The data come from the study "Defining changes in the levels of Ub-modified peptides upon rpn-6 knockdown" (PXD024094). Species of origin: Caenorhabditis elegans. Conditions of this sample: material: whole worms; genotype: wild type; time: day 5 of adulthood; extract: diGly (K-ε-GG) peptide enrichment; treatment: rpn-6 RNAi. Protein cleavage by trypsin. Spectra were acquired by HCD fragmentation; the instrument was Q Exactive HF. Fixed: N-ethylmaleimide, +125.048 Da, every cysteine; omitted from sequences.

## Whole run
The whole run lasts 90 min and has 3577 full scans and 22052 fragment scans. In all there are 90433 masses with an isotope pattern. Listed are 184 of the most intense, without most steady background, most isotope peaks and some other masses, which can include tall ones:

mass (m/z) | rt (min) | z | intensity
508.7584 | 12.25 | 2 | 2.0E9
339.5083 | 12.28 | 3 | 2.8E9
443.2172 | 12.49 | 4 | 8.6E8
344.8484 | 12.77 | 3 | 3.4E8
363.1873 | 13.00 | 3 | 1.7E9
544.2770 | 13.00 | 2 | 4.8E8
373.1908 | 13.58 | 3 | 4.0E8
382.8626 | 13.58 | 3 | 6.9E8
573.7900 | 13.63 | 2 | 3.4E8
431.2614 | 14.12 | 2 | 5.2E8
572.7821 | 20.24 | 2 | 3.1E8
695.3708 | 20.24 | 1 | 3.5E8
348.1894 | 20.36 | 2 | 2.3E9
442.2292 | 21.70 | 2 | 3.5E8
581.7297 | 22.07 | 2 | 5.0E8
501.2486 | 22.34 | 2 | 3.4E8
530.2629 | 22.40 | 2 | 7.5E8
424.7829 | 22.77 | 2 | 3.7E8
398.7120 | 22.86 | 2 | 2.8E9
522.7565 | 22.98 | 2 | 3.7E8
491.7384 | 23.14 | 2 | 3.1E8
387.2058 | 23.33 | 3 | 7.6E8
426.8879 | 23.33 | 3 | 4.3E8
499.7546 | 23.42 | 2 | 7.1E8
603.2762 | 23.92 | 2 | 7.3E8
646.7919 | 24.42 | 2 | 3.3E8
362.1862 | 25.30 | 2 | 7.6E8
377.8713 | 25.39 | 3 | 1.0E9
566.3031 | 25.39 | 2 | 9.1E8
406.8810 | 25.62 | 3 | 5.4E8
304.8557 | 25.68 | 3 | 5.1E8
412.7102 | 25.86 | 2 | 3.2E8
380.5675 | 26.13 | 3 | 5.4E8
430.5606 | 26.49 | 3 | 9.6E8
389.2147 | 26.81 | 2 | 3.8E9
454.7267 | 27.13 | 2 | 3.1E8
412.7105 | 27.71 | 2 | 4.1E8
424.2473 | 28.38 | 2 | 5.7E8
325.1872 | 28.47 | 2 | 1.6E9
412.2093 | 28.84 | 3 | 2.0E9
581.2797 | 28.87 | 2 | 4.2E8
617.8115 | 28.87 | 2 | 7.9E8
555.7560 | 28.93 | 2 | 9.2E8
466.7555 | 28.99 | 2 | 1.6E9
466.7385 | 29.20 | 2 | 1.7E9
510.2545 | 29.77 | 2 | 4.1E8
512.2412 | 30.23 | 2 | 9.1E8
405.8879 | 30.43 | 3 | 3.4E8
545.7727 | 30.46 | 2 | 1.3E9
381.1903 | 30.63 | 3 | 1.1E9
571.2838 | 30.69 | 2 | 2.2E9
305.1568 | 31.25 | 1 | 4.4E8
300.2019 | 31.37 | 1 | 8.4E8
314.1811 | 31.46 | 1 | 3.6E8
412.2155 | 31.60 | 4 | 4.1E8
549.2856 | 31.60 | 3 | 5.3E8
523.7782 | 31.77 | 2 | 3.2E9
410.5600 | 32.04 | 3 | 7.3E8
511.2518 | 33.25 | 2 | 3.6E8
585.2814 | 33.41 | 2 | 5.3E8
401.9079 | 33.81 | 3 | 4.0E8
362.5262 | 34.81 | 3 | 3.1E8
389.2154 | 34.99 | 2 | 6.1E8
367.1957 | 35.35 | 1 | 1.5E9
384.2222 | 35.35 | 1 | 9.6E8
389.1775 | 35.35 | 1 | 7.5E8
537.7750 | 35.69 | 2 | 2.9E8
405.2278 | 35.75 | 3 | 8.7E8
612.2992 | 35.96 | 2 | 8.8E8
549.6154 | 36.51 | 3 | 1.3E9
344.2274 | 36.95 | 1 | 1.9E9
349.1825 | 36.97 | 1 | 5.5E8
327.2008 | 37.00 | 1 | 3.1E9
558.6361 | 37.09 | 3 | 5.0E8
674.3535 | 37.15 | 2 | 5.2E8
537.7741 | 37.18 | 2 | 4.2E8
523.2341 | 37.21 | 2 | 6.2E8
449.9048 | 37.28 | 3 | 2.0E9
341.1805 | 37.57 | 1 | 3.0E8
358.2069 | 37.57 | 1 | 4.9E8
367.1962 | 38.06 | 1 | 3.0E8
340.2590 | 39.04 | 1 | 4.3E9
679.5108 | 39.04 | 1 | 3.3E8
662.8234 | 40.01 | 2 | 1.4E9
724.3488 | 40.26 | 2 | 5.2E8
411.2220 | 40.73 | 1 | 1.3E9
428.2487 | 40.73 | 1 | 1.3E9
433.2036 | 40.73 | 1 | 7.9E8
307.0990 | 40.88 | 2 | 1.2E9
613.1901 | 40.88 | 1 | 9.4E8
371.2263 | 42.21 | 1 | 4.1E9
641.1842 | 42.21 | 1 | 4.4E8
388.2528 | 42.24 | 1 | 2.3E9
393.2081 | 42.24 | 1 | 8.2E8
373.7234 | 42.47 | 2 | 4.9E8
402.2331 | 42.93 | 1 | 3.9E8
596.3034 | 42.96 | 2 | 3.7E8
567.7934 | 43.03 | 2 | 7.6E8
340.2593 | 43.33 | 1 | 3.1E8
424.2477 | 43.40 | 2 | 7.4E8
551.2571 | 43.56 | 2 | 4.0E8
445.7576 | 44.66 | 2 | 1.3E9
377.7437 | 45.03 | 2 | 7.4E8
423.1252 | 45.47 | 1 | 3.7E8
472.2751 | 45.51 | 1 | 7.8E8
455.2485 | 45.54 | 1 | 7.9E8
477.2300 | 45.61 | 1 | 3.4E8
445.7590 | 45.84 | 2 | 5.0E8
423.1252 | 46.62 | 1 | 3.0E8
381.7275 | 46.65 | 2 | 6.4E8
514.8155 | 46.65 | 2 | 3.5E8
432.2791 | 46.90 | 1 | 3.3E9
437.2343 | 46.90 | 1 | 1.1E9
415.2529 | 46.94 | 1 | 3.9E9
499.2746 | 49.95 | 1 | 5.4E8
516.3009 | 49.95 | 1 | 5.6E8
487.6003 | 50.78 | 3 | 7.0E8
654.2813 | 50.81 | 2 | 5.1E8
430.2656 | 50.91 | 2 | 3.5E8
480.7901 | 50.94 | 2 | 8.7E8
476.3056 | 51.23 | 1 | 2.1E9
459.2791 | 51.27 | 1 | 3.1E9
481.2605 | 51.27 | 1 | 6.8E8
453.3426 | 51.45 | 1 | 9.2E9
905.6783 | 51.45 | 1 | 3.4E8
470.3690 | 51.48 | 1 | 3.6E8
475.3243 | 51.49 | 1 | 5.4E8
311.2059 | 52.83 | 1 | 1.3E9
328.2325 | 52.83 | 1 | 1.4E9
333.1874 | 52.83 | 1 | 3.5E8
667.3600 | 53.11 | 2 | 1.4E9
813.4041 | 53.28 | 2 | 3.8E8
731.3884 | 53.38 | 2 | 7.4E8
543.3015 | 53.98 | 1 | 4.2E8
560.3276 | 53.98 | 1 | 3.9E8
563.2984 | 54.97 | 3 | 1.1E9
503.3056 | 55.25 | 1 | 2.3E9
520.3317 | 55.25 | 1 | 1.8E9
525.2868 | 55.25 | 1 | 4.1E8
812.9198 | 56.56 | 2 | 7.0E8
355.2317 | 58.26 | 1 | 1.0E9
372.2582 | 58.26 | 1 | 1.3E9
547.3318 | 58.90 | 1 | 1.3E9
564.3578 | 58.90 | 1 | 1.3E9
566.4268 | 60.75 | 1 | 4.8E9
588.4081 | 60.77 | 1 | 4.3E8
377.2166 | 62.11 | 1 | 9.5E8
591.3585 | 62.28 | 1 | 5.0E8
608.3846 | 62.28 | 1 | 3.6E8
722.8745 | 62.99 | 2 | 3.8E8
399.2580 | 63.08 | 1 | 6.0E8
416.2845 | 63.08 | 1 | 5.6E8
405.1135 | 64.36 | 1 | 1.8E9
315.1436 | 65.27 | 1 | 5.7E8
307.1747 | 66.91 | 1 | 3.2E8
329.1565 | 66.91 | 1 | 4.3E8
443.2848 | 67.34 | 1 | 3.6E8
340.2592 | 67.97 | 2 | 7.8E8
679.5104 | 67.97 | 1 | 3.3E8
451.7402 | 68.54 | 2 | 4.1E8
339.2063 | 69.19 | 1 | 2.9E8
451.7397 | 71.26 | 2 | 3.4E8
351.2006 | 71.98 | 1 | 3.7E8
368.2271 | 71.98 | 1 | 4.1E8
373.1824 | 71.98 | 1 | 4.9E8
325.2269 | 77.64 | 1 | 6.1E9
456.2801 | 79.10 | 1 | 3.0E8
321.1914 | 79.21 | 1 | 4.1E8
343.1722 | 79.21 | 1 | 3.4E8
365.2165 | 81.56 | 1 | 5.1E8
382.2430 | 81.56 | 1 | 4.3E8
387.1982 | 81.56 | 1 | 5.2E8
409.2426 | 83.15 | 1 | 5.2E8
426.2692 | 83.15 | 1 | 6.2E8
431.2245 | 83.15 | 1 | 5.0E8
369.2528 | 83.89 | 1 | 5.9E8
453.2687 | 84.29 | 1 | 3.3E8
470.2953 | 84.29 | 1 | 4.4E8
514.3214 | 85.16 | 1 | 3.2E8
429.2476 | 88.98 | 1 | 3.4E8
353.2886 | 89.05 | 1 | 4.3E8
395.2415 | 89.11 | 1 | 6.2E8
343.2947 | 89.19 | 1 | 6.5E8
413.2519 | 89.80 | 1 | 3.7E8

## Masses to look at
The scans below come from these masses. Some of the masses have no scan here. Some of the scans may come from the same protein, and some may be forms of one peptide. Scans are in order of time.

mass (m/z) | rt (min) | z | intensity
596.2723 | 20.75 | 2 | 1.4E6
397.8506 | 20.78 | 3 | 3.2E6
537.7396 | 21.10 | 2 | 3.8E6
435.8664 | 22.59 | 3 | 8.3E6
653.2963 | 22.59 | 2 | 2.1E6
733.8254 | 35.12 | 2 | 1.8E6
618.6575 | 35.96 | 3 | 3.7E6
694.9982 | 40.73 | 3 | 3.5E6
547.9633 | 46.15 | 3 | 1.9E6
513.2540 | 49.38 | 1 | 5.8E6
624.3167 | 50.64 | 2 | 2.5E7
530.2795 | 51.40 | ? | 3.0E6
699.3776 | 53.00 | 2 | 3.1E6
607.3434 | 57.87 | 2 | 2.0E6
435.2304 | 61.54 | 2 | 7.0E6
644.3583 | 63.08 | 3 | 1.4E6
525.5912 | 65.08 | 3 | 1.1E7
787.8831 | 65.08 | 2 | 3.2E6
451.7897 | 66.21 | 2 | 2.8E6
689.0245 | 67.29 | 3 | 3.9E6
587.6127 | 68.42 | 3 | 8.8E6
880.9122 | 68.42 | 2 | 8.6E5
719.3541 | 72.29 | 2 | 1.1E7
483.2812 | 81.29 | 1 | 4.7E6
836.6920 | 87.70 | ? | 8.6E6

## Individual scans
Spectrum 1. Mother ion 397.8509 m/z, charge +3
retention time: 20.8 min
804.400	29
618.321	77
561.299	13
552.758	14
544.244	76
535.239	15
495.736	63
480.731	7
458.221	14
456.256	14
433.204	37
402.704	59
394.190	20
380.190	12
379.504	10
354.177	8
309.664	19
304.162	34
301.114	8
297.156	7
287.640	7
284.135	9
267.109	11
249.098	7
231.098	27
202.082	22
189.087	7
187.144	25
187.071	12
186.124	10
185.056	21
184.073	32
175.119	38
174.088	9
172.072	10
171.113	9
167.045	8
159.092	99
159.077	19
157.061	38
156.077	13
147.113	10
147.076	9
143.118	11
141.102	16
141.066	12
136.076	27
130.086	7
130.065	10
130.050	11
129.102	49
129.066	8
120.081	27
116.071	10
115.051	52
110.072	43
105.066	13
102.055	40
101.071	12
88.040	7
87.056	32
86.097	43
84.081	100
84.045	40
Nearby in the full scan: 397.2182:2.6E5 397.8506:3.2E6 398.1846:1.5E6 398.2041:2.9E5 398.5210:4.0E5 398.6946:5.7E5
Peptide candidates:
#1 SNGEWGKEER | very strong
Protein: 32 kDa beta-galactoside-binding lectin (lec-1, P36573)
Matched peaks: 175.119 y1, 304.162 y2, 433.204 y3, 561.299 y4, 618.321 y5, 309.664 y5^2, 804.400 y6, 402.704 y6^2, 495.736 y8^2, 552.758 y9^2, 202.082 b2, 394.190 y6-NH3^2, 458.221 y7-H2O^2, 544.244 y9-NH3^2, 184.073 b2-H2O, 185.056 b2-NH3, 174.088 a2, 159.077 internal-GE-CO, 172.072 internal-NG, 186.124 internal-GK, 187.071 internal-GE, 301.114 internal-NGE, 84.045 immonium E-H2O, 84.081 immonium K-NH3, 87.056 immonium N, 102.055 immonium E, 159.092 immonium W

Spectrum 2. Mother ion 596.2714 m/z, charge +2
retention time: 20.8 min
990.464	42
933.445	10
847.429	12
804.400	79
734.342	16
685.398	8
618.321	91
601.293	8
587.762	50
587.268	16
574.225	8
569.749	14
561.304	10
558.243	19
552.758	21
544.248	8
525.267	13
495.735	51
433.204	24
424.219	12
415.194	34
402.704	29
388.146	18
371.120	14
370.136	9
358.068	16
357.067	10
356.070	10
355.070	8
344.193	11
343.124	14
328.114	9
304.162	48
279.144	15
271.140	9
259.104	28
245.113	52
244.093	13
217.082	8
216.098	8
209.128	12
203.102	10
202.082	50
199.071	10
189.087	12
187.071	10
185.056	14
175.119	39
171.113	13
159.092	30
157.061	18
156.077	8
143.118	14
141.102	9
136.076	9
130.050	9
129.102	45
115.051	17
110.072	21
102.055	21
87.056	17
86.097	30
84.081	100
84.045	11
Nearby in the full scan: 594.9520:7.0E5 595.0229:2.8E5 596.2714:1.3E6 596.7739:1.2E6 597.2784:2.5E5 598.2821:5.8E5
The same neutral mass as scan 1, in a different charge state and at about the same time. Shared peaks include that scan's y2, y3, y4, y5, y6, y6^2, y8^2 and y9^2.
Peptide candidates:
#1 SNGEWGKEER | very strong
Protein: 32 kDa beta-galactoside-binding lectin (lec-1, P36573)
Matched peaks: 175.119 y1, 304.162 y2, 433.204 y3, 561.304 y4, 618.321 y5, 804.400 y6, 402.704 y6^2, 933.445 y7, 990.464 y8, 495.735 y8^2, 552.758 y9^2, 202.082 b2, 259.104 b3, 388.146 b4, 574.225 b5, 415.194 y3-H2O, 601.293 y5-NH3, 544.248 y9-NH3^2, 185.056 b2-NH3, 370.136 b4-H2O, 371.120 b4-NH3, 587.268 precursor-H2O^2, 587.762 precursor-NH3^2, 187.071 internal-GE, 84.045 immonium E-H2O, 84.081 immonium K-NH3, 87.056 immonium N, 102.055 immonium E, 159.092 immonium W

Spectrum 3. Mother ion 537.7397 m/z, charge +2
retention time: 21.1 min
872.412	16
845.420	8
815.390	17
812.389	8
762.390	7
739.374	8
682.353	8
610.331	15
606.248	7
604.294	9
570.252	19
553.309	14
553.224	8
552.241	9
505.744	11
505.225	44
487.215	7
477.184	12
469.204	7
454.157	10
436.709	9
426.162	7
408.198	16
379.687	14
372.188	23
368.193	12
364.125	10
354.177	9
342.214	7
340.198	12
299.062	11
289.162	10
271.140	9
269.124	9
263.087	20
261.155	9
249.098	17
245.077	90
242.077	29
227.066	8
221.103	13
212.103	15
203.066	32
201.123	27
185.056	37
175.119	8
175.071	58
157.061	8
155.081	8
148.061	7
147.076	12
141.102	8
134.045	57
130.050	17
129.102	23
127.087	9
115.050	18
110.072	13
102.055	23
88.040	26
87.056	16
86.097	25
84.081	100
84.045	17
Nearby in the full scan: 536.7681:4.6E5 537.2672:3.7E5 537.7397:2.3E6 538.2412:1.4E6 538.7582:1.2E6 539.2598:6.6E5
Peptide candidates:
#1 DSGPNVK(+114.04)ED | very strong
Protein: Major facilitator superfamily (MFS) profile domain-containing protein (CELE_T08B1.1, A0A0K3AVV4)
Matched peaks: 134.045 y1, 263.087 y2, 505.225 y3, 604.294 y4, 815.390 y6, 408.198 y6^2, 872.412 y7, 436.709 y7^2, 203.066 b2, 570.252 b6, 812.389 b7, 245.077 y2-H2O, 487.215 y3-H2O, 185.056 b2-H2O, 242.077 b3-H2O, 454.157 b5-NH3, 552.241 b6-H2O, 553.224 b6-NH3, 88.040 a1, 175.071 a2, 127.087 internal-GP-CO, 155.081 internal-GP, 212.103 internal-PN, 269.124 internal-GPN, 342.214 internal-VK(+114.04), 354.177 internal-K(+114.04)E-H2O, 368.193 internal-GPNV, 372.188 internal-K(+114.04)E, 553.309 internal-PNVK(+114.04), 682.353 internal-PNVK(+114.04)E, 84.045 immonium E-H2O, 87.056 immonium N, 102.055 immonium E

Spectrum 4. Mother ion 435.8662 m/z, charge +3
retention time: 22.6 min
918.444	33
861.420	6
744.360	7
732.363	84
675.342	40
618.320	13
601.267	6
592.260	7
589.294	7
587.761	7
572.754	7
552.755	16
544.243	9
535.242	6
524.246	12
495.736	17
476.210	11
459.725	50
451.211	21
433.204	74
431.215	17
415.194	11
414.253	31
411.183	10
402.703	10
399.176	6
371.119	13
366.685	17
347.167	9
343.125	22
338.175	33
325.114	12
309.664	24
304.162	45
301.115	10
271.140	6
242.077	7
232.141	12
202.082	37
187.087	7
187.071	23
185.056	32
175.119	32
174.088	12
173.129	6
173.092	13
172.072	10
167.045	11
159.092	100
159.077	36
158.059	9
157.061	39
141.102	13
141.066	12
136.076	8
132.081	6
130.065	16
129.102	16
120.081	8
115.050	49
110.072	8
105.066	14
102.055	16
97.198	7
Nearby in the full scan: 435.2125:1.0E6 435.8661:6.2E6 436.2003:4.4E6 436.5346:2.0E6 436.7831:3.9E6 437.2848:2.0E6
Against scan 1, this peptide measures about 114.05 Da heavier. Recurring here: that scan's b2, y1, y2 and y3. Shifted by that mass, divided by the ion's charge: that scan's y4 to 675.342, y5 to 732.363, y5^2 to 366.685, y6 to 918.444, y6^2 to 459.725.
Peptide candidates:
#1 SNGEWGK(+114.04)EER | very strong
Protein: 32 kDa beta-galactoside-binding lectin (lec-1, P36573)
Matched peaks: 175.119 y1, 304.162 y2, 433.204 y3, 675.342 y4, 338.175 y4^2, 732.363 y5, 366.685 y5^2, 918.444 y6, 459.725 y6^2, 524.246 y7^2, 552.755 y8^2, 202.082 b2, 415.194 y3-H2O, 451.211 y6-NH3^2, 544.243 y8-NH3^2, 601.267 y9-NH3^2, 185.056 b2-NH3, 242.077 b3-NH3, 371.119 b4-NH3, 174.088 a2, 159.077 internal-GE-CO, 172.072 internal-NG, 187.071 internal-GE, 301.115 internal-NGE, 102.055 immonium E, 159.092 immonium W

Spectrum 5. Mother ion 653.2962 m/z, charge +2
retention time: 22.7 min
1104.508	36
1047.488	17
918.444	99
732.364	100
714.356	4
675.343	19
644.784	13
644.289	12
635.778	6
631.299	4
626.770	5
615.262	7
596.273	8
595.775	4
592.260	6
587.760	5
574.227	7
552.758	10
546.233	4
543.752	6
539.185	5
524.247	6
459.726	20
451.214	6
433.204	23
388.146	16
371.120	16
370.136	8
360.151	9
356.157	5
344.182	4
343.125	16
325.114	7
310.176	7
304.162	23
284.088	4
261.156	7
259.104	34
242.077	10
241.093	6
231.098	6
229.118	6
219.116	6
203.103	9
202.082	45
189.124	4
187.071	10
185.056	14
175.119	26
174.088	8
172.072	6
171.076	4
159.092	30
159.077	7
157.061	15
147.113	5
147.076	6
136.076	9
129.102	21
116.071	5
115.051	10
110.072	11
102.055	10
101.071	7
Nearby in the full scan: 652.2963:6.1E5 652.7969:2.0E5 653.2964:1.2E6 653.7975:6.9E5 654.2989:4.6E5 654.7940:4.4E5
Same neutral mass as scan 4, in a different charge state and at about the same time. The peaks in common include that scan's y2, y3, y4, y5, y6, y6^2, y7^2 and y8^2.
Peptide candidates:
#1 SNGEWGK(+114.04)EER | very strong
Protein: 32 kDa beta-galactoside-binding lectin (lec-1, P36573)
Matched peaks: 175.119 y1, 304.162 y2, 433.204 y3, 675.343 y4, 732.364 y5, 918.444 y6, 459.726 y6^2, 1047.488 y7, 524.247 y7^2, 1104.508 y8, 552.758 y8^2, 202.082 b2, 259.104 b3, 388.146 b4, 574.227 b5, 714.356 y5-H2O, 451.214 y6-NH3^2, 543.752 y8-H2O^2, 185.056 b2-NH3, 241.093 b3-H2O, 242.077 b3-NH3, 370.136 b4-H2O, 371.120 b4-NH3, 174.088 a2, 360.151 a4, 546.233 a5, 644.289 precursor-H2O^2, 644.784 precursor-NH3^2, 159.077 internal-GE-CO, 172.072 internal-NG, 187.071 internal-GE, 102.055 immonium E, 159.092 immonium W

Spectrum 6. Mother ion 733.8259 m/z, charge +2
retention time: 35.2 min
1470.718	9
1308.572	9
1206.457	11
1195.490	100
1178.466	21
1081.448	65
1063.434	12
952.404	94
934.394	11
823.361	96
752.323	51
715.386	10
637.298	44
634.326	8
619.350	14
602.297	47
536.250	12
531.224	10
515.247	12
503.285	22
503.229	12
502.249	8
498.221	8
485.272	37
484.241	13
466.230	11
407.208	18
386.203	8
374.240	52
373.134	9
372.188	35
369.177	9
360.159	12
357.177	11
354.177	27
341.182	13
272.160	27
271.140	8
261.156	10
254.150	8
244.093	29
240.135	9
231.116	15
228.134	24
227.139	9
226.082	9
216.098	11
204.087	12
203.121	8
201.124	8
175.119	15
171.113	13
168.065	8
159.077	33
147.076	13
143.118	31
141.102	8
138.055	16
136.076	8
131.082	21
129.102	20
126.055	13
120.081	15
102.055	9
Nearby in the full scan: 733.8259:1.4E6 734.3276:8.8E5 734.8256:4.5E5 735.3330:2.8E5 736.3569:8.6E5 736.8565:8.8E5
Peptide candidates:
#1 SAINEEADTETMR | very strong
Protein: Intermediate filament protein ifa-2 (mua-6, O02365)
Matched peaks: 175.119 y1, 407.208 y3, 536.250 y4, 637.298 y5, 752.323 y6, 823.361 y7, 952.404 y8, 1081.448 y9, 1195.490 y10, 1308.572 y11, 159.077 b2, 272.160 b3, 386.203 b4, 515.247 b5, 934.394 y8-H2O, 1063.434 y9-H2O, 1178.466 y10-NH3, 254.150 b3-H2O, 369.177 b4-NH3, 498.221 b5-NH3, 131.082 a2, 216.098 internal-NE-CO, 226.082 internal-NE-H2O, 228.134 internal-IN, 244.093 internal-NE, 357.177 internal-INE, 373.134 internal-NEE, 102.055 immonium E

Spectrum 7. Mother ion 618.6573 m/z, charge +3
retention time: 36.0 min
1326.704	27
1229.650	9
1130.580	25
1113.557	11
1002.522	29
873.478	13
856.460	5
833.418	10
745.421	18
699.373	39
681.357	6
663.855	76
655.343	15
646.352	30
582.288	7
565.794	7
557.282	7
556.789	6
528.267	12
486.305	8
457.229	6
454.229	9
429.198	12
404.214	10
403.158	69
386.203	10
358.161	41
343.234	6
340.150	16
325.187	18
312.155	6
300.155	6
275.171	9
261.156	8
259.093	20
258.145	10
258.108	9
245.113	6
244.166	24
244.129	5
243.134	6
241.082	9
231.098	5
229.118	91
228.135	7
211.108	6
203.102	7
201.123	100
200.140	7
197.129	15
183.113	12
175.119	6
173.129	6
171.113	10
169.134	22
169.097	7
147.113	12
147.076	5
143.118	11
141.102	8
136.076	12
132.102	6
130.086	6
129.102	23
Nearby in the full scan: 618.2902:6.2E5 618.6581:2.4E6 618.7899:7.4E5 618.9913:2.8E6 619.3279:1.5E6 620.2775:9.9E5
Peptide candidates:
#1 VEEVAPVQEQVK(+114.04)EQK | very strong
Protein: Nucleolar protein 16 (CELE_F49E2.5, A0A4V0IKJ7)
Matched peaks: 147.113 y1, 275.171 y2, 404.214 y3, 646.352 y4, 745.421 y5, 873.478 y6, 1002.522 y7, 1130.580 y8, 565.794 y8^2, 1229.650 y9, 1326.704 y10, 663.855 y10^2, 699.373 y11^2, 229.118 b2, 358.161 b3, 457.229 b4, 528.267 b5, 129.102 y1-H2O, 130.086 y1-NH3, 258.145 y2-NH3, 386.203 y3-H2O, 856.460 y6-NH3, 1113.557 y8-NH3, 556.789 y8-H2O^2, 557.282 y8-NH3^2, 655.343 y10-NH3^2, 211.108 b2-H2O, 340.150 b3-H2O, 201.123 a2, 141.102 internal-AP-CO, 143.118 internal-VA-CO, 169.097 internal-AP, 169.134 internal-PV-CO, 171.113 internal-VA, 197.129 internal-PV, 200.140 internal-VQ-CO, 228.135 internal-VQ, 231.098 internal-EE-CO, 241.082 internal-EE-H2O, 258.108 internal-QE, 259.093 internal-EE, 300.155 internal-EVA, 325.187 internal-PVQ, 429.198 internal-EEVA, 454.229 internal-PVQE, 582.288 internal-PVQEQ, 681.357 internal-PVQEQV

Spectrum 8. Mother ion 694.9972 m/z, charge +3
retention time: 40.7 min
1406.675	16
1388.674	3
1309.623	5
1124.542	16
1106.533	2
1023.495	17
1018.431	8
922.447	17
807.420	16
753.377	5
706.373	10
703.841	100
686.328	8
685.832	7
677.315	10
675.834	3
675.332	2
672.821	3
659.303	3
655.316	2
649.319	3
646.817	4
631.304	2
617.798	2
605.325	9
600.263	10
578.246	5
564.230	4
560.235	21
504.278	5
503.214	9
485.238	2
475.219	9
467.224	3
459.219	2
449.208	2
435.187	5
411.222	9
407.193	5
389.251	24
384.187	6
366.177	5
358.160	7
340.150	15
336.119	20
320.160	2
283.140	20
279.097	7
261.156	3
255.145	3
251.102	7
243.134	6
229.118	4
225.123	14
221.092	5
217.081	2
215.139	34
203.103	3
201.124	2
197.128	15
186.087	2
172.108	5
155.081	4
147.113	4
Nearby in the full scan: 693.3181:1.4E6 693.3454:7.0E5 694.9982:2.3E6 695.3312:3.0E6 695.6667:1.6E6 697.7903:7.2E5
Peptide candidates:
#1 ELDYGVPGQTTDTTTDK(+114.04)K | very strong
Protein: Nucleolar protein 16 (CELE_F49E2.5, A0A4V0IKJ7)
Matched peaks: 147.113 y1, 389.251 y2, 504.278 y3, 605.325 y4, 706.373 y5, 807.420 y6, 922.447 y7, 1023.495 y8, 1124.542 y9, 1309.623 y11, 655.316 y11^2, 1406.675 y12, 703.841 y12^2, 753.377 y13^2, 243.134 b2, 358.160 b3, 578.246 b5, 677.315 b6, 1106.533 y9-H2O, 617.798 y10-H2O^2, 1388.674 y12-H2O, 225.123 b2-H2O, 340.150 b3-H2O, 503.214 b4-H2O, 560.235 b5-H2O, 659.303 b6-H2O, 215.139 a2, 649.319 a6, 155.081 internal-PG, 186.087 internal-GQ, 197.128 internal-VP, 201.124 internal-LD-CO, 203.103 internal-TT, 217.081 internal-TD, 221.092 internal-YG, 229.118 internal-LD, 251.102 internal-DY-CO, 279.097 internal-DY, 283.140 internal-PGQ, 320.160 internal-YGV, 336.119 internal-DYG, 384.187 internal-PGQT, 435.187 internal-DYGV, 459.219 internal-TDK(+114.04), 485.238 internal-PGQTT, 600.263 internal-PGQTTD

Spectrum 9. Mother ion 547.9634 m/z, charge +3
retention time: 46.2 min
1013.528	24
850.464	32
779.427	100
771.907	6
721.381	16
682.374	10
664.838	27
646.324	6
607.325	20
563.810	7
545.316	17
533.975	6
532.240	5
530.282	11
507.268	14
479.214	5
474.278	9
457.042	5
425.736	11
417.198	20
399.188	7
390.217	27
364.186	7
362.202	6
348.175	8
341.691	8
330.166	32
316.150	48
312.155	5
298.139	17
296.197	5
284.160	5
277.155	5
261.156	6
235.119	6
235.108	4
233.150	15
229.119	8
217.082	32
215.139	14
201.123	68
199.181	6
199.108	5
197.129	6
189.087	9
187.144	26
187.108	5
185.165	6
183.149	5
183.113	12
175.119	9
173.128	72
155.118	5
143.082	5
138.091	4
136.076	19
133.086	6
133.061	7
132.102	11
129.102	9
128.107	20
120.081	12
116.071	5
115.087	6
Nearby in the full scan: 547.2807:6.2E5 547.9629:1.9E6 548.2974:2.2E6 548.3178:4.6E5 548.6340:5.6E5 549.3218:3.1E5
Peptide candidates:
#1 VTLDSLYAPHAGK(+114.04)R | very strong
Protein: Probable voltage-dependent anion-selective channel (vdac-1, Q21752)
Matched peaks: 175.119 y1, 474.278 y3, 545.316 y4, 682.374 y5, 341.691 y5^2, 779.427 y6, 390.217 y6^2, 850.464 y7, 425.736 y7^2, 1013.528 y8, 507.268 y8^2, 563.810 y9^2, 607.325 y10^2, 664.838 y11^2, 721.381 y12^2, 771.907 y13^2, 201.123 b2, 183.113 b2-H2O, 296.197 b3-H2O, 173.128 a2, 187.144 internal-TL-CO, 197.129 internal-TL-H2O, 215.139 internal-TL, 229.119 internal-LD, 235.108 internal-YA, 235.119 internal-PH, 277.155 internal-LY, 298.139 internal-LDS-H2O, 312.155 internal-TLD-H2O, 316.150 internal-LDS, 330.166 internal-TLD, 364.186 internal-SLY, 417.198 internal-TLDS, 479.214 internal-DSLY, 136.076 immonium Y

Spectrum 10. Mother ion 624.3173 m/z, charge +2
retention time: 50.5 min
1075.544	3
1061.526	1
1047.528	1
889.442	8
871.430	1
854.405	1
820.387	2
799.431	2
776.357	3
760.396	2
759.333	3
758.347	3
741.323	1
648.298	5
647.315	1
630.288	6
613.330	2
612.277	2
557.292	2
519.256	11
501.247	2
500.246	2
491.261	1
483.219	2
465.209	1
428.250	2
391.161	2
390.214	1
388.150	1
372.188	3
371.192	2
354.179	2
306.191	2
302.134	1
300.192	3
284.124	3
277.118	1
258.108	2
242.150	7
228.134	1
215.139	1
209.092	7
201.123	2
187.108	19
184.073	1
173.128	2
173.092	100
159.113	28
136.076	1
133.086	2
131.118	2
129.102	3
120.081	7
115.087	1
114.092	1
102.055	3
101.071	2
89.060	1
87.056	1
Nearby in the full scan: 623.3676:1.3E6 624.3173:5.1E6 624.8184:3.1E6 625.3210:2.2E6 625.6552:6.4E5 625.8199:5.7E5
Peptide candidates:
#1 SVLQEK(+114.04)FEPG | very strong
Protein: 32 kDa beta-galactoside-binding lectin (lec-1, P36573)
Matched peaks: 173.092 y2, 302.134 y3, 820.387 y6, 1061.526 y8, 187.108 b2, 300.192 b3, 428.250 b4, 557.292 b5, 799.431 b6, 1075.544 b8, 284.124 y3-H2O, 159.113 a2, 242.150 internal-LQ, 258.108 internal-QE, 277.118 internal-FE, 354.179 internal-EK(+114.04)-H2O, 371.192 internal-LQE, 372.188 internal-EK(+114.04), 390.214 internal-K(+114.04)F, 500.246 internal-QEK(+114.04), 501.247 internal-EK(+114.04)F-H2O, 519.256 internal-EK(+114.04)F, 613.330 internal-LQEK(+114.04), 647.315 internal-QEK(+114.04)F, 648.298 internal-EK(+114.04)FE, 101.071 immonium Q, 102.055 immonium E, 120.081 immonium F

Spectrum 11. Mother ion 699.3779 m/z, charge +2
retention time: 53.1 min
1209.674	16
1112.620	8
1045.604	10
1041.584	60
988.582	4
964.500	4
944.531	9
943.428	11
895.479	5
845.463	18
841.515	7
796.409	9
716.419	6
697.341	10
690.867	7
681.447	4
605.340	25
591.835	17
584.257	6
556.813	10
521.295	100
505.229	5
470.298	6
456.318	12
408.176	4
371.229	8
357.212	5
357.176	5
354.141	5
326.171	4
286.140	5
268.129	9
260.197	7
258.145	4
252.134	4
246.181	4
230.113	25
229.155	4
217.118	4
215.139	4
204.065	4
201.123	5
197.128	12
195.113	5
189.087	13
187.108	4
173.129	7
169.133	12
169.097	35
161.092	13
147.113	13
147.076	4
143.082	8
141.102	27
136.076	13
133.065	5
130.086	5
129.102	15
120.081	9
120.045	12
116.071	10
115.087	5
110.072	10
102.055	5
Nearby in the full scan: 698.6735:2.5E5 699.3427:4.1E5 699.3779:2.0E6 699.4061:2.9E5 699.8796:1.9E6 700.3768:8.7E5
Peptide candidates:
#1 STPAPVEEEIVVK | very strong
Protein: Nucleolar protein 16 (CELE_F49E2.5, A0A4V0IKJ7)
Matched peaks: 147.113 y1, 246.181 y2, 716.419 y6, 845.463 y7, 944.531 y8, 1041.584 y9, 521.295 y9^2, 1112.620 y10, 556.813 y10^2, 1209.674 y11, 605.340 y11^2, 189.087 b2, 286.140 b3, 357.176 b4, 129.102 y1-H2O, 130.086 y1-NH3, 229.155 y2-NH3, 268.129 b3-H2O, 161.092 a2, 258.145 a3, 690.867 precursor-NH3^2, 141.102 internal-PA-CO, 169.097 internal-PA, 169.133 internal-PV-CO, 197.128 internal-PV, 326.171 internal-PVE, 584.257 internal-PVEEE, 697.341 internal-PVEEEI, 102.055 immonium E

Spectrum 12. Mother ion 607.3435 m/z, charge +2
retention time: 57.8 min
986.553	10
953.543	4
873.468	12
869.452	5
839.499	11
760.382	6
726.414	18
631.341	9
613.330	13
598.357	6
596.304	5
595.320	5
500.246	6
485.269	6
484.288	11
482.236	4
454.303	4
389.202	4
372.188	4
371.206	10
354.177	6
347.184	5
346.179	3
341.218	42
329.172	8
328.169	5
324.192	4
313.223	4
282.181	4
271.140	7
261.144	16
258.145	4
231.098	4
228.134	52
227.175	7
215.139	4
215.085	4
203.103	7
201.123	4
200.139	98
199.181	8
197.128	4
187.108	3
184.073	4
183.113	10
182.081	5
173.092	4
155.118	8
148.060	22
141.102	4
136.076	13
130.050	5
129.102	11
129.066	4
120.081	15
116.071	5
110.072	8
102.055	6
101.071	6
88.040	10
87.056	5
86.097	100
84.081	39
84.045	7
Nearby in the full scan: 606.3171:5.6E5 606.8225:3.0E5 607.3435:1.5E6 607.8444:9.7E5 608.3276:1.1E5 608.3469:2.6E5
Peptide candidates:
#1 NLLLEK(+114.04)QIE | very strong
Protein: Intermediate filament protein ifa-2 (mua-6, O02365) (or a close relative)
Matched peaks: 148.060 y1, 261.144 y2, 389.202 y3, 631.341 y4, 760.382 y5, 873.468 y6, 986.553 y7, 228.134 b2, 341.218 b3, 454.303 b4, 953.543 b7, 130.050 y1-H2O, 613.330 y4-H2O, 485.269 y7-NH3^2, 324.192 b3-NH3, 87.056 a1, 200.139 a2, 313.223 a3, 199.181 internal-LL-CO, 227.175 internal-LL, 354.177 internal-EK(+114.04)-H2O, 371.206 internal-K(+114.04)Q, 372.188 internal-EK(+114.04), 482.236 internal-EK(+114.04)Q-H2O, 484.288 internal-K(+114.04)QI, 500.246 internal-EK(+114.04)Q, 598.357 internal-LLEK(+114.04), 84.045 immonium E-H2O, 86.097 immonium L/I, 101.071 immonium Q, 102.055 immonium E

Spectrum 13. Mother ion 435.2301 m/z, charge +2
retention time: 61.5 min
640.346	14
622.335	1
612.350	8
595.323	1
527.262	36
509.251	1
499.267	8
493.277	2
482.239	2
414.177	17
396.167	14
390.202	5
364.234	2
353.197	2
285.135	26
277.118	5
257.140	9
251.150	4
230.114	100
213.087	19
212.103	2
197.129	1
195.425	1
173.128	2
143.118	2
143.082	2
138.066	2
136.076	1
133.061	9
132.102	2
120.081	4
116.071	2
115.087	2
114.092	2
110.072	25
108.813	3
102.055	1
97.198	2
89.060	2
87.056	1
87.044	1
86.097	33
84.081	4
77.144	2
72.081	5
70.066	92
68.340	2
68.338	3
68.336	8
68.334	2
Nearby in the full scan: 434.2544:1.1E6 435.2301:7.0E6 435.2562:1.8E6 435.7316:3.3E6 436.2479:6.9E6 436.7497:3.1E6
Peptide candidates:
#1 HFELLPN | very strong
Protein: Adenosylhomocysteinase (ahcy-1, P27604)
Matched peaks: 133.061 y1, 230.114 y2, 285.135 b2, 414.177 b3, 527.262 b4, 640.346 b5, 212.103 y2-H2O, 213.087 y2-NH3, 396.167 b3-H2O, 509.251 b4-H2O, 622.335 b5-H2O, 257.140 a2, 499.267 a4, 612.350 a5, 277.118 internal-FE, 390.202 internal-FEL, 70.066 immonium P, 86.097 immonium L/I, 87.056 immonium N, 102.055 immonium E, 110.072 immonium H, 120.081 immonium F

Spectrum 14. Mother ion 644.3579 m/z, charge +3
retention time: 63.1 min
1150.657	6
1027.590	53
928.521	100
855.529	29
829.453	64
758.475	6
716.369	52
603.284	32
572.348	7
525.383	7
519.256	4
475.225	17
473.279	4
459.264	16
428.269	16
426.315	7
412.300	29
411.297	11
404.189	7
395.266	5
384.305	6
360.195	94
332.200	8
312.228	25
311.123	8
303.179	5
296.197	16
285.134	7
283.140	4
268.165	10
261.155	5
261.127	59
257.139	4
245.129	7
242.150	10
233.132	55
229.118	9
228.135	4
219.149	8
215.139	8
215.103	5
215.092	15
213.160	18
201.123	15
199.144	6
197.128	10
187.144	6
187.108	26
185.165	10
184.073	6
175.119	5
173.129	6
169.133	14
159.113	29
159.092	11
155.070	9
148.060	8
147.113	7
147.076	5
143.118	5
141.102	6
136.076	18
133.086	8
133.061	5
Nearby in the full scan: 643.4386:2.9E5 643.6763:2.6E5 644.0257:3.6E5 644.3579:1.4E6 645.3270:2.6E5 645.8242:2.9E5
Peptide candidates: none found

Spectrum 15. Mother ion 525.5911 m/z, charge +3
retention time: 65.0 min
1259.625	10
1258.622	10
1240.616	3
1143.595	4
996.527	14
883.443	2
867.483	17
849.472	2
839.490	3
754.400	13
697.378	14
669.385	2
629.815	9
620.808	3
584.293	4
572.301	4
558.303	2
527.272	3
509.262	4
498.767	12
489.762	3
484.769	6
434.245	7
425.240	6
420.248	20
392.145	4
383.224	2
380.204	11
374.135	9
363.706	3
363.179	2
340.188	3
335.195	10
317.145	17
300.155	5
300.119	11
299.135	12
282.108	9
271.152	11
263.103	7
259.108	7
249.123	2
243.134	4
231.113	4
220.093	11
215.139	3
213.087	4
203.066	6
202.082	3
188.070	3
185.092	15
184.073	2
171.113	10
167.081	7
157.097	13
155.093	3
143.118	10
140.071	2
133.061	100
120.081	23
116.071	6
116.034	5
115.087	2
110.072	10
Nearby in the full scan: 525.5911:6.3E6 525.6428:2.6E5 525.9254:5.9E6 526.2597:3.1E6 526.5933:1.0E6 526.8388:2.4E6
Peptide candidates:
#1 HK(+114.04)FGLGLEFDPSN | very strong
Protein: Probable voltage-dependent anion-selective channel (vdac-1, Q21752)
Matched peaks: 133.061 y1, 220.093 y2, 317.145 y3, 380.204 b2, 527.272 b3, 584.293 b4, 697.378 b5, 754.400 b6, 867.483 b7, 434.245 b7^2, 996.527 b8, 498.767 b8^2, 1143.595 b9, 572.301 b9^2, 1258.622 b10, 629.815 b10^2, 116.034 y1-NH3, 202.082 y2-H2O, 203.066 y2-NH3, 299.135 y3-H2O, 300.119 y3-NH3, 363.179 b2-NH3, 509.262 b3-H2O, 340.188 b5-H2O^2, 849.472 b7-H2O, 425.240 b7-H2O^2, 489.762 b8-H2O^2, 1240.616 b10-H2O, 620.808 b10-H2O^2, 669.385 a5, 839.490 a7, 143.118 internal-GL-CO, 157.097 internal-PS-CO, 167.081 internal-PS-H2O, 171.113 internal-GL, 185.092 internal-PS, 213.087 internal-DP, 215.139 internal-LE-CO, 243.134 internal-LE, 263.103 internal-FD, 300.155 internal-GLE, 374.135 internal-EFD-H2O, 392.145 internal-EFD, 110.072 immonium H, 120.081 immonium F, 1259.625 b10+i

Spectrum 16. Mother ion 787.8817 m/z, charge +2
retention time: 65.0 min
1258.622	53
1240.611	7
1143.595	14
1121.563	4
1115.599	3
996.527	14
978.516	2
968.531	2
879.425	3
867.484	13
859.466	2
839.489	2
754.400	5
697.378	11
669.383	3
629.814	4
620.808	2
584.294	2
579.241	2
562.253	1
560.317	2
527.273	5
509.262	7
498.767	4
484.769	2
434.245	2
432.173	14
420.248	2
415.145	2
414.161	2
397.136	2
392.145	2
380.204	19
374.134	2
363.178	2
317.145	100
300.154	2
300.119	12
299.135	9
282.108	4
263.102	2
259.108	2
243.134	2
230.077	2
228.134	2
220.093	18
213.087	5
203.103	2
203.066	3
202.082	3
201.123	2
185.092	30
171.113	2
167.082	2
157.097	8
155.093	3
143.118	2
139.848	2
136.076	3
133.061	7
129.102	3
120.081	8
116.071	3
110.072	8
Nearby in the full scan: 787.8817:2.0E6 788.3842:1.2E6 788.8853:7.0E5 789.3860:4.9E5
Same neutral mass as scan 15, in a different charge state and at about the same time. Shared peaks include that scan's b8, b8^2, b9, b10, b10^2, y1, y2 and y3.
Peptide candidates:
#1 HK(+114.04)FGLGLEFDPSN | very strong
Protein: Probable voltage-dependent anion-selective channel (vdac-1, Q21752)
Matched peaks: 133.061 y1, 220.093 y2, 317.145 y3, 432.173 y4, 579.241 y5, 380.204 b2, 527.273 b3, 584.294 b4, 697.378 b5, 754.400 b6, 867.484 b7, 434.245 b7^2, 996.527 b8, 498.767 b8^2, 1143.595 b9, 1258.622 b10, 629.814 b10^2, 202.082 y2-H2O, 203.066 y2-NH3, 299.135 y3-H2O, 300.119 y3-NH3, 414.161 y4-H2O, 415.145 y4-NH3, 363.178 b2-NH3, 509.262 b3-H2O, 978.516 b8-H2O, 1240.611 b10-H2O, 620.808 b10-H2O^2, 669.383 a5, 839.489 a7, 968.531 a8, 1115.599 a9, 143.118 internal-GL-CO, 157.097 internal-PS-CO, 167.082 internal-PS-H2O, 171.113 internal-GL, 185.092 internal-PS, 213.087 internal-DP, 228.134 internal-GLG, 243.134 internal-LE, 263.102 internal-FD, 300.154 internal-GLE, 374.134 internal-EFD-H2O, 392.145 internal-EFD, 560.317 internal-K(+114.04)FGL, 110.072 immonium H, 120.081 immonium F

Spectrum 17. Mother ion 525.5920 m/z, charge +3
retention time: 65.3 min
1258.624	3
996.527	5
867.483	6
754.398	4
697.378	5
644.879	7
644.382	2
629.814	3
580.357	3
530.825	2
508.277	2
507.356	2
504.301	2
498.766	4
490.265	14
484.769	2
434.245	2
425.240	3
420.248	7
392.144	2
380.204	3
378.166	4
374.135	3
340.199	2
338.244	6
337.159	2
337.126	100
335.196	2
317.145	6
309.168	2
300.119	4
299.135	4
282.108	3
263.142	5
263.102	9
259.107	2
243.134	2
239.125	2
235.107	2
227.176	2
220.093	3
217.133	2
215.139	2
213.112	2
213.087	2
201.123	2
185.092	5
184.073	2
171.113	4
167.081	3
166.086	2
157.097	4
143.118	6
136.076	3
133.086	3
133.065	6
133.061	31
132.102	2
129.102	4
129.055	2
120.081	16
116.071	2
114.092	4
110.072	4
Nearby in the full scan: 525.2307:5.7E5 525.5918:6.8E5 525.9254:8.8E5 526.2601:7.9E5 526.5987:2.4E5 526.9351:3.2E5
Same precursor as scan 15 and at about the same time. Recurring here: scan 15's b7^2, b8, b8^2, b10, b10^2, y1, y2 and y3.
Peptide candidates:
#1 HK(+114.04)FGLGLEFDPSN | very strong
Protein: Probable voltage-dependent anion-selective channel (vdac-1, Q21752)
Matched peaks: 133.061 y1, 220.093 y2, 317.145 y3, 380.204 b2, 697.378 b5, 754.398 b6, 867.483 b7, 434.245 b7^2, 996.527 b8, 498.766 b8^2, 1258.624 b10, 629.814 b10^2, 299.135 y3-H2O, 300.119 y3-NH3, 425.240 b7-H2O^2, 374.135 internal-EFD-H2O, 392.144 internal-EFD, 110.072 immonium H, 120.081 immonium F

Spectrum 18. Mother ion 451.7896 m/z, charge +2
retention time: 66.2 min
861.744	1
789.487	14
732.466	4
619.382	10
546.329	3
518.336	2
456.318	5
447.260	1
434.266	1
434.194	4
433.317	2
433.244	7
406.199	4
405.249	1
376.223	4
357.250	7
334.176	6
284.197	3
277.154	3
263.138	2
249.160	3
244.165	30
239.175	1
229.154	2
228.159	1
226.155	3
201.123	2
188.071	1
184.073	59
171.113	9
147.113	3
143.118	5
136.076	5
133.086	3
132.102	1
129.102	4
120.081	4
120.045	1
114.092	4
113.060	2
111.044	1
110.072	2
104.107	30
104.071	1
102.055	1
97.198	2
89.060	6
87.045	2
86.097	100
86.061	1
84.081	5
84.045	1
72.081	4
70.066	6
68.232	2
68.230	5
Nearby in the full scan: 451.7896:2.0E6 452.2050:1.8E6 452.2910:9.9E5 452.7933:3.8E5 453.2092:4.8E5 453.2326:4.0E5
Peptide candidates:
#1 LGLYVLPK | very strong
Protein: Adenosylhomocysteinase (ahcy-1, P27604)
Matched peaks: 147.113 y1, 244.165 y2, 357.250 y3, 456.318 y4, 619.382 y5, 732.466 y6, 789.487 y7, 171.113 b2, 284.197 b3, 447.260 b4, 546.329 b5, 129.102 y1-H2O, 226.155 y2-H2O, 143.118 a2, 518.336 a5, 249.160 internal-LY-CO, 263.138 internal-YV, 277.154 internal-LY, 334.176 internal-GLY, 376.223 internal-LYV, 433.244 internal-GLYV, 70.066 immonium P, 72.081 immonium V, 84.081 immonium K-NH3, 86.097 immonium L/I, 136.076 immonium Y

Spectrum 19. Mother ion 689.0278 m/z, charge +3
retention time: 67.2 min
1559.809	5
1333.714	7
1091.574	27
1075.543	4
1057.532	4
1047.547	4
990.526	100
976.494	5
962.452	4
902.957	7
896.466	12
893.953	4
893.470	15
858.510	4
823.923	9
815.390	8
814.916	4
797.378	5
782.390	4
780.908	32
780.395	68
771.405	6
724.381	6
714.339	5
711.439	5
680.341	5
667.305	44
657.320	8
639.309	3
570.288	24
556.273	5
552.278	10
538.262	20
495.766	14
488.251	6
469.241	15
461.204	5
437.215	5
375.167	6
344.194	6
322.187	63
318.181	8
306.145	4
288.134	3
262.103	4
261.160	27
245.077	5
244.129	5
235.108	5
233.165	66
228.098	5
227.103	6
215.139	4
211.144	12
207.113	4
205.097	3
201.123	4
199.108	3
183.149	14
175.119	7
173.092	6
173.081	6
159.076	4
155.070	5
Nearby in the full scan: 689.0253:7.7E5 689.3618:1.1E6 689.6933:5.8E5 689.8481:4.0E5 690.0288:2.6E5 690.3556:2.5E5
Peptide candidates:
#1 IFGTSPEK(+114.04)TPLIETDFR | very strong
Protein: Defecation cycle abnormal dec-7 (dec-7, P34501)
Matched peaks: 175.119 y1, 322.187 y2, 437.215 y3, 538.262 y4, 667.305 y5, 780.395 y6, 893.470 y7, 990.526 y8, 495.766 y8^2, 1091.574 y9, 1333.714 y10, 1559.809 y12, 823.923 y13^2, 902.957 y15^2, 976.494 y16^2, 261.160 b2, 318.181 b3, 1075.543 b9, 771.405 y12-H2O^2, 893.953 y15-H2O^2, 488.251 b5-H2O, 714.339 b7-H2O, 1057.532 b9-H2O, 233.165 a2, 1047.547 a9, 159.076 internal-GT, 183.149 internal-PL-CO, 199.108 internal-TP, 205.097 internal-FG, 211.144 internal-PL, 227.103 internal-PE, 288.134 internal-FGT-H2O, 306.145 internal-FGT, 344.194 internal-K(+114.04)T, 469.241 internal-PEK(+114.04), 556.273 internal-SPEK(+114.04), 570.288 internal-PEK(+114.04)T

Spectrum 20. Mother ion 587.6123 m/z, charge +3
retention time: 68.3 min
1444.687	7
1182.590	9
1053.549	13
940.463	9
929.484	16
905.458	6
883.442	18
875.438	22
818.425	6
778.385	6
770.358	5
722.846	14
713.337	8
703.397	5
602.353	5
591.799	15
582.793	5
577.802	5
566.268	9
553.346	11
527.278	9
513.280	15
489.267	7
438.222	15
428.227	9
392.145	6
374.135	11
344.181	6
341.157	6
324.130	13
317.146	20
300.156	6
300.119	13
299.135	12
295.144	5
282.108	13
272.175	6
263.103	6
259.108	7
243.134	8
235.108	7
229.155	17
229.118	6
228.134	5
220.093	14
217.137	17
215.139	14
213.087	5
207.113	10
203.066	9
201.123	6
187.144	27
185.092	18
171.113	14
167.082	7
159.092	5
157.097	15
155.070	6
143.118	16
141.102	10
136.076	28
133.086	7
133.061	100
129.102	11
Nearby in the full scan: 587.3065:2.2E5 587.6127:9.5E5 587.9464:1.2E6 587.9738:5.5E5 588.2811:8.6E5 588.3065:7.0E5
Against scan 17, this peptide measures about 186.06 Da heavier. Shared peaks include that scan's y1, y2 and y3. Shifted by that mass, divided by the ion's charge: that scan's b2 to 566.268 (b4 here), b5 to 883.442 (b7 here), b6 to 940.463 (b8 here), b7 to 1053.549 (b9 here), b7^2 to 527.278 (b9^2 here).
Peptide candidates:
#1 DAHK(+114.04)FGLGLEFDPSN | very strong
Protein: Probable voltage-dependent anion-selective channel (vdac-1, Q21752)
Matched peaks: 133.061 y1, 220.093 y2, 317.146 y3, 324.130 b3, 566.268 b4, 713.337 b5, 770.358 b6, 883.442 b7, 940.463 b8, 1053.549 b9, 527.278 b9^2, 1182.590 b10, 591.799 b10^2, 1444.687 b12, 722.846 b12^2, 203.066 y2-NH3, 299.135 y3-H2O, 300.119 y3-NH3, 582.793 b10-H2O^2, 228.134 internal-GLG, 300.156 internal-GLE, 374.135 internal-EFD-H2O, 392.145 internal-EFD

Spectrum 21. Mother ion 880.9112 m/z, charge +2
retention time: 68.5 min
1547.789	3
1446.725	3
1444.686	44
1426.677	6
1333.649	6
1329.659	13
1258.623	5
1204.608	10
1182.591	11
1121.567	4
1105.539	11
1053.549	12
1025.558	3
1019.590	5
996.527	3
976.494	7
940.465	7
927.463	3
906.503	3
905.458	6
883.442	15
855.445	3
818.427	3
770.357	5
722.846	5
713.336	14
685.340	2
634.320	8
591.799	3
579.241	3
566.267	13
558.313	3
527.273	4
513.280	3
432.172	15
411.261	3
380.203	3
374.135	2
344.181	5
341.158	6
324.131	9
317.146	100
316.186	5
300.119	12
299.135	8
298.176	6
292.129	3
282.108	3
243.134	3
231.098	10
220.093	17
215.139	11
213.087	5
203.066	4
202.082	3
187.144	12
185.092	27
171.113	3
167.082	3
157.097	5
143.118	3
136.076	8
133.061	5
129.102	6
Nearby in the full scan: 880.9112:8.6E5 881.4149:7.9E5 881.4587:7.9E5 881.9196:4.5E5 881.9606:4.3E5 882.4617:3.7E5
The same neutral mass as scan 20, in a different charge state and at about the same time. Shared peaks include that scan's b9^2, b10, b10^2, b12, b12^2, y1, y2 and y3.
Peptide candidates:
#1 DAHK(+114.04)FGLGLEFDPSN | strong
Protein: Probable voltage-dependent anion-selective channel (vdac-1, Q21752)
Matched peaks: 133.061 y1, 220.093 y2, 317.146 y3, 432.172 y4, 579.241 y5, 324.131 b3, 566.267 b4, 713.336 b5, 770.357 b6, 883.442 b7, 940.465 b8, 1053.549 b9, 527.273 b9^2, 1182.591 b10, 591.799 b10^2, 1329.659 b11, 1444.686 b12, 722.846 b12^2, 202.082 y2-H2O, 203.066 y2-NH3, 299.135 y3-H2O, 300.119 y3-NH3, 1426.677 b12-H2O, 685.340 a5, 855.445 a7, 1025.558 a9, 143.118 internal-GL-CO, 157.097 internal-PS-CO, 167.082 internal-PS-H2O, 171.113 internal-GL, 185.092 internal-PS, 213.087 internal-DP, 215.139 internal-LE-CO, 243.134 internal-LE, 380.203 internal-HK(+114.04)

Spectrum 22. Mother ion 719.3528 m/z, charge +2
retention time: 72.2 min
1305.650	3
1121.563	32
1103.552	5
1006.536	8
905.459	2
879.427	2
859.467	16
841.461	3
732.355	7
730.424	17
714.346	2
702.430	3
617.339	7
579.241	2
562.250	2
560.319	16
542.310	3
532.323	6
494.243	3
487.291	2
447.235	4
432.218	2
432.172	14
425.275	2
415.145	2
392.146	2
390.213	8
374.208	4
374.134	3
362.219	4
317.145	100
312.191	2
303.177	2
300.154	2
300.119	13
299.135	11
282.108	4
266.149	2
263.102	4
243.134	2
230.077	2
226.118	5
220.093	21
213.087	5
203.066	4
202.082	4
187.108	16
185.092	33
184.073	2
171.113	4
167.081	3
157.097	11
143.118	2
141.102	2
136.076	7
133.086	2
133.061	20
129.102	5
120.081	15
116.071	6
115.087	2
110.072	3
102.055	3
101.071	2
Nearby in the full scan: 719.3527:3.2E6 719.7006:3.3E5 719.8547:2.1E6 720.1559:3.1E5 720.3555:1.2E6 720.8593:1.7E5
Relative to scan 16, the neutral mass is about 137.06 Da lighter. Recurring here: scan 16's y1, y2, y3, y4 and y5. Moved by the same mass: scan 16's b3 to 390.213 (b2 here), b4 to 447.235 (b3 here), b5 to 560.319 (b4 here), b6 to 617.339 (b5 here), b7 to 730.424 (b6 here).
Peptide candidates:
#1 K(+114.04)FGLGLEFDPSN | very strong
Protein: Probable voltage-dependent anion-selective channel (vdac-1, Q21752)
Matched peaks: 133.061 y1, 220.093 y2, 317.145 y3, 432.172 y4, 579.241 y5, 390.213 b2, 447.235 b3, 560.319 b4, 617.339 b5, 730.424 b6, 859.467 b7, 1006.536 b8, 1121.563 b9, 1305.650 b11, 202.082 y2-H2O, 203.066 y2-NH3, 299.135 y3-H2O, 300.119 y3-NH3, 415.145 y4-NH3, 542.310 b4-H2O, 841.461 b7-H2O, 1103.552 b9-H2O, 362.219 a2, 532.323 a4, 702.430 a6, 143.118 internal-GL-CO, 157.097 internal-PS-CO, 167.081 internal-PS-H2O, 171.113 internal-GL, 185.092 internal-PS, 213.087 internal-DP, 243.134 internal-LE, 263.102 internal-FD, 300.154 internal-GLE, 374.134 internal-EFD-H2O, 392.146 internal-EFD, 102.055 immonium E, 120.081 immonium F

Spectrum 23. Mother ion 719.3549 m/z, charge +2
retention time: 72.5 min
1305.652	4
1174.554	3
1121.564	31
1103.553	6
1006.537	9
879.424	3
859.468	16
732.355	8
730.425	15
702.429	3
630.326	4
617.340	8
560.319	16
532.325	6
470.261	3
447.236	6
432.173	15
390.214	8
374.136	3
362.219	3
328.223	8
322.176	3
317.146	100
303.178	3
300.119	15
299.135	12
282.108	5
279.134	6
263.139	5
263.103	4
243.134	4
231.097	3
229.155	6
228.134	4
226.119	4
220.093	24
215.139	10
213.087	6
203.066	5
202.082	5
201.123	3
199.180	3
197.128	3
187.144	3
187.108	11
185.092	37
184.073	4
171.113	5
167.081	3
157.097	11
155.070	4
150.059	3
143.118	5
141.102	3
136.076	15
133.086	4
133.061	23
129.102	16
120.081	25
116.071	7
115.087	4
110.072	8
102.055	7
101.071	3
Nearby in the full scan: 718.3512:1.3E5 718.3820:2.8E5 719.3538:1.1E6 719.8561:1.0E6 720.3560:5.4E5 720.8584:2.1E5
The same precursor as scan 22 and at about the same time. Recurring here: scan 22's b7, b8, b9, b11, y1, y2, y3 and y4.
Peptide candidates:
#1 K(+114.04)FGLGLEFDPSN | very strong
Protein: Probable voltage-dependent anion-selective channel (vdac-1, Q21752)
Matched peaks: 133.061 y1, 220.093 y2, 317.146 y3, 432.173 y4, 390.214 b2, 447.236 b3, 560.319 b4, 617.340 b5, 730.425 b6, 859.468 b7, 1006.537 b8, 1121.564 b9, 1305.652 b11, 202.082 y2-H2O, 203.066 y2-NH3, 299.135 y3-H2O, 300.119 y3-NH3, 1103.553 b9-H2O, 362.219 a2, 532.325 a4, 702.429 a6, 143.118 internal-GL-CO, 157.097 internal-PS-CO, 167.081 internal-PS-H2O, 171.113 internal-GL, 185.092 internal-PS, 213.087 internal-DP, 215.139 internal-LE-CO, 228.134 internal-GLG, 243.134 internal-LE, 263.103 internal-FD, 102.055 immonium E, 120.081 immonium F

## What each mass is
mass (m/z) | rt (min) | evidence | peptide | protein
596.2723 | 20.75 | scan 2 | SNGEWGKEER | lec-1
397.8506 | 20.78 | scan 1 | SNGEWGKEER | lec-1
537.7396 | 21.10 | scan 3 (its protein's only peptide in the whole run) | DSGPNVK(+114.04)ED | Major facilitator superfamily (MFS) profile domain-containing protein (A0A0K3AVV4) (rests on one peptide)
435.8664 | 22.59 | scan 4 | SNGEWGK(+114.04)EER | lec-1
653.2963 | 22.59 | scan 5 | SNGEWGK(+114.04)EER | lec-1
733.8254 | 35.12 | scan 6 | SAINEEADTETMR | mua-6
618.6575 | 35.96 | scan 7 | VEEVAPVQEQVK(+114.04)EQK | Nucleolar protein 16 (A0A4V0IKJ7)
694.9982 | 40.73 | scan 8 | ELDYGVPGQTTDTTTDK(+114.04)K | Nucleolar protein 16 (A0A4V0IKJ7)
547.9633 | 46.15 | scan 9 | VTLDSLYAPHAGK(+114.04)R | vdac-1
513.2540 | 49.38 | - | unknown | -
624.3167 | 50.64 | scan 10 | SVLQEK(+114.04)FEPG | lec-1
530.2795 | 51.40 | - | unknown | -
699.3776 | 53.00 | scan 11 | STPAPVEEEIVVK | Nucleolar protein 16 (A0A4V0IKJ7)
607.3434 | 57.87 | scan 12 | NLLLEK(+114.04)QIE | mua-6 (or a close relative)
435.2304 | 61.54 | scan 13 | HFELLPN | ahcy-1
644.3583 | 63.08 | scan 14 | unknown | -
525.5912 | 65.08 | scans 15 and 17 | HK(+114.04)FGLGLEFDPSN | vdac-1
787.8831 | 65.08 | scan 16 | HK(+114.04)FGLGLEFDPSN | vdac-1
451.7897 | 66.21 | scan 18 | LGLYVLPK | ahcy-1
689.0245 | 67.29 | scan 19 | IFGTSPEK(+114.04)TPLIETDFR | dec-7
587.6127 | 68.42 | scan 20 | DAHK(+114.04)FGLGLEFDPSN | vdac-1
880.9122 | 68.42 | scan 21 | DAHK(+114.04)FGLGLEFDPSN | vdac-1
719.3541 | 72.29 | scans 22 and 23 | K(+114.04)FGLGLEFDPSN | vdac-1
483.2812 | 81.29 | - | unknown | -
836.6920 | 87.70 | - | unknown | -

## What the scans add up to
- Scans 1, 2, 4, 5 and 10: 2 peptides of 32 kDa beta-galactoside-binding lectin (lec-1, P36573). These scans cover residues 15-24 and 75-84 of its 279 residues.
- Scans 6 and 12: 2 peptides of Intermediate filament protein ifa-2 (mua-6, O02365). These scans cover residues 350-358 and 437-449 of its 581 residues. 1 of the peptides could also come from a close relative.
- Scans 7, 8 and 11: 3 peptides of Nucleolar protein 16 (CELE_F49E2.5, A0A4V0IKJ7). These scans cover residues 168-180, 538-552 and 1065-1082 of its 1316 residues.
- Scans 9, 15, 16, 17, 20, 21, 22 and 23: 4 peptides of Probable voltage-dependent anion-selective channel (vdac-1, Q21752). These scans cover residues 98-111 and 269-283 of its 283 residues.
- Scans 13 and 18: 2 peptides of Adenosylhomocysteinase (ahcy-1, P27604). These scans cover residues 288-294 and 386-393 of its 437 residues.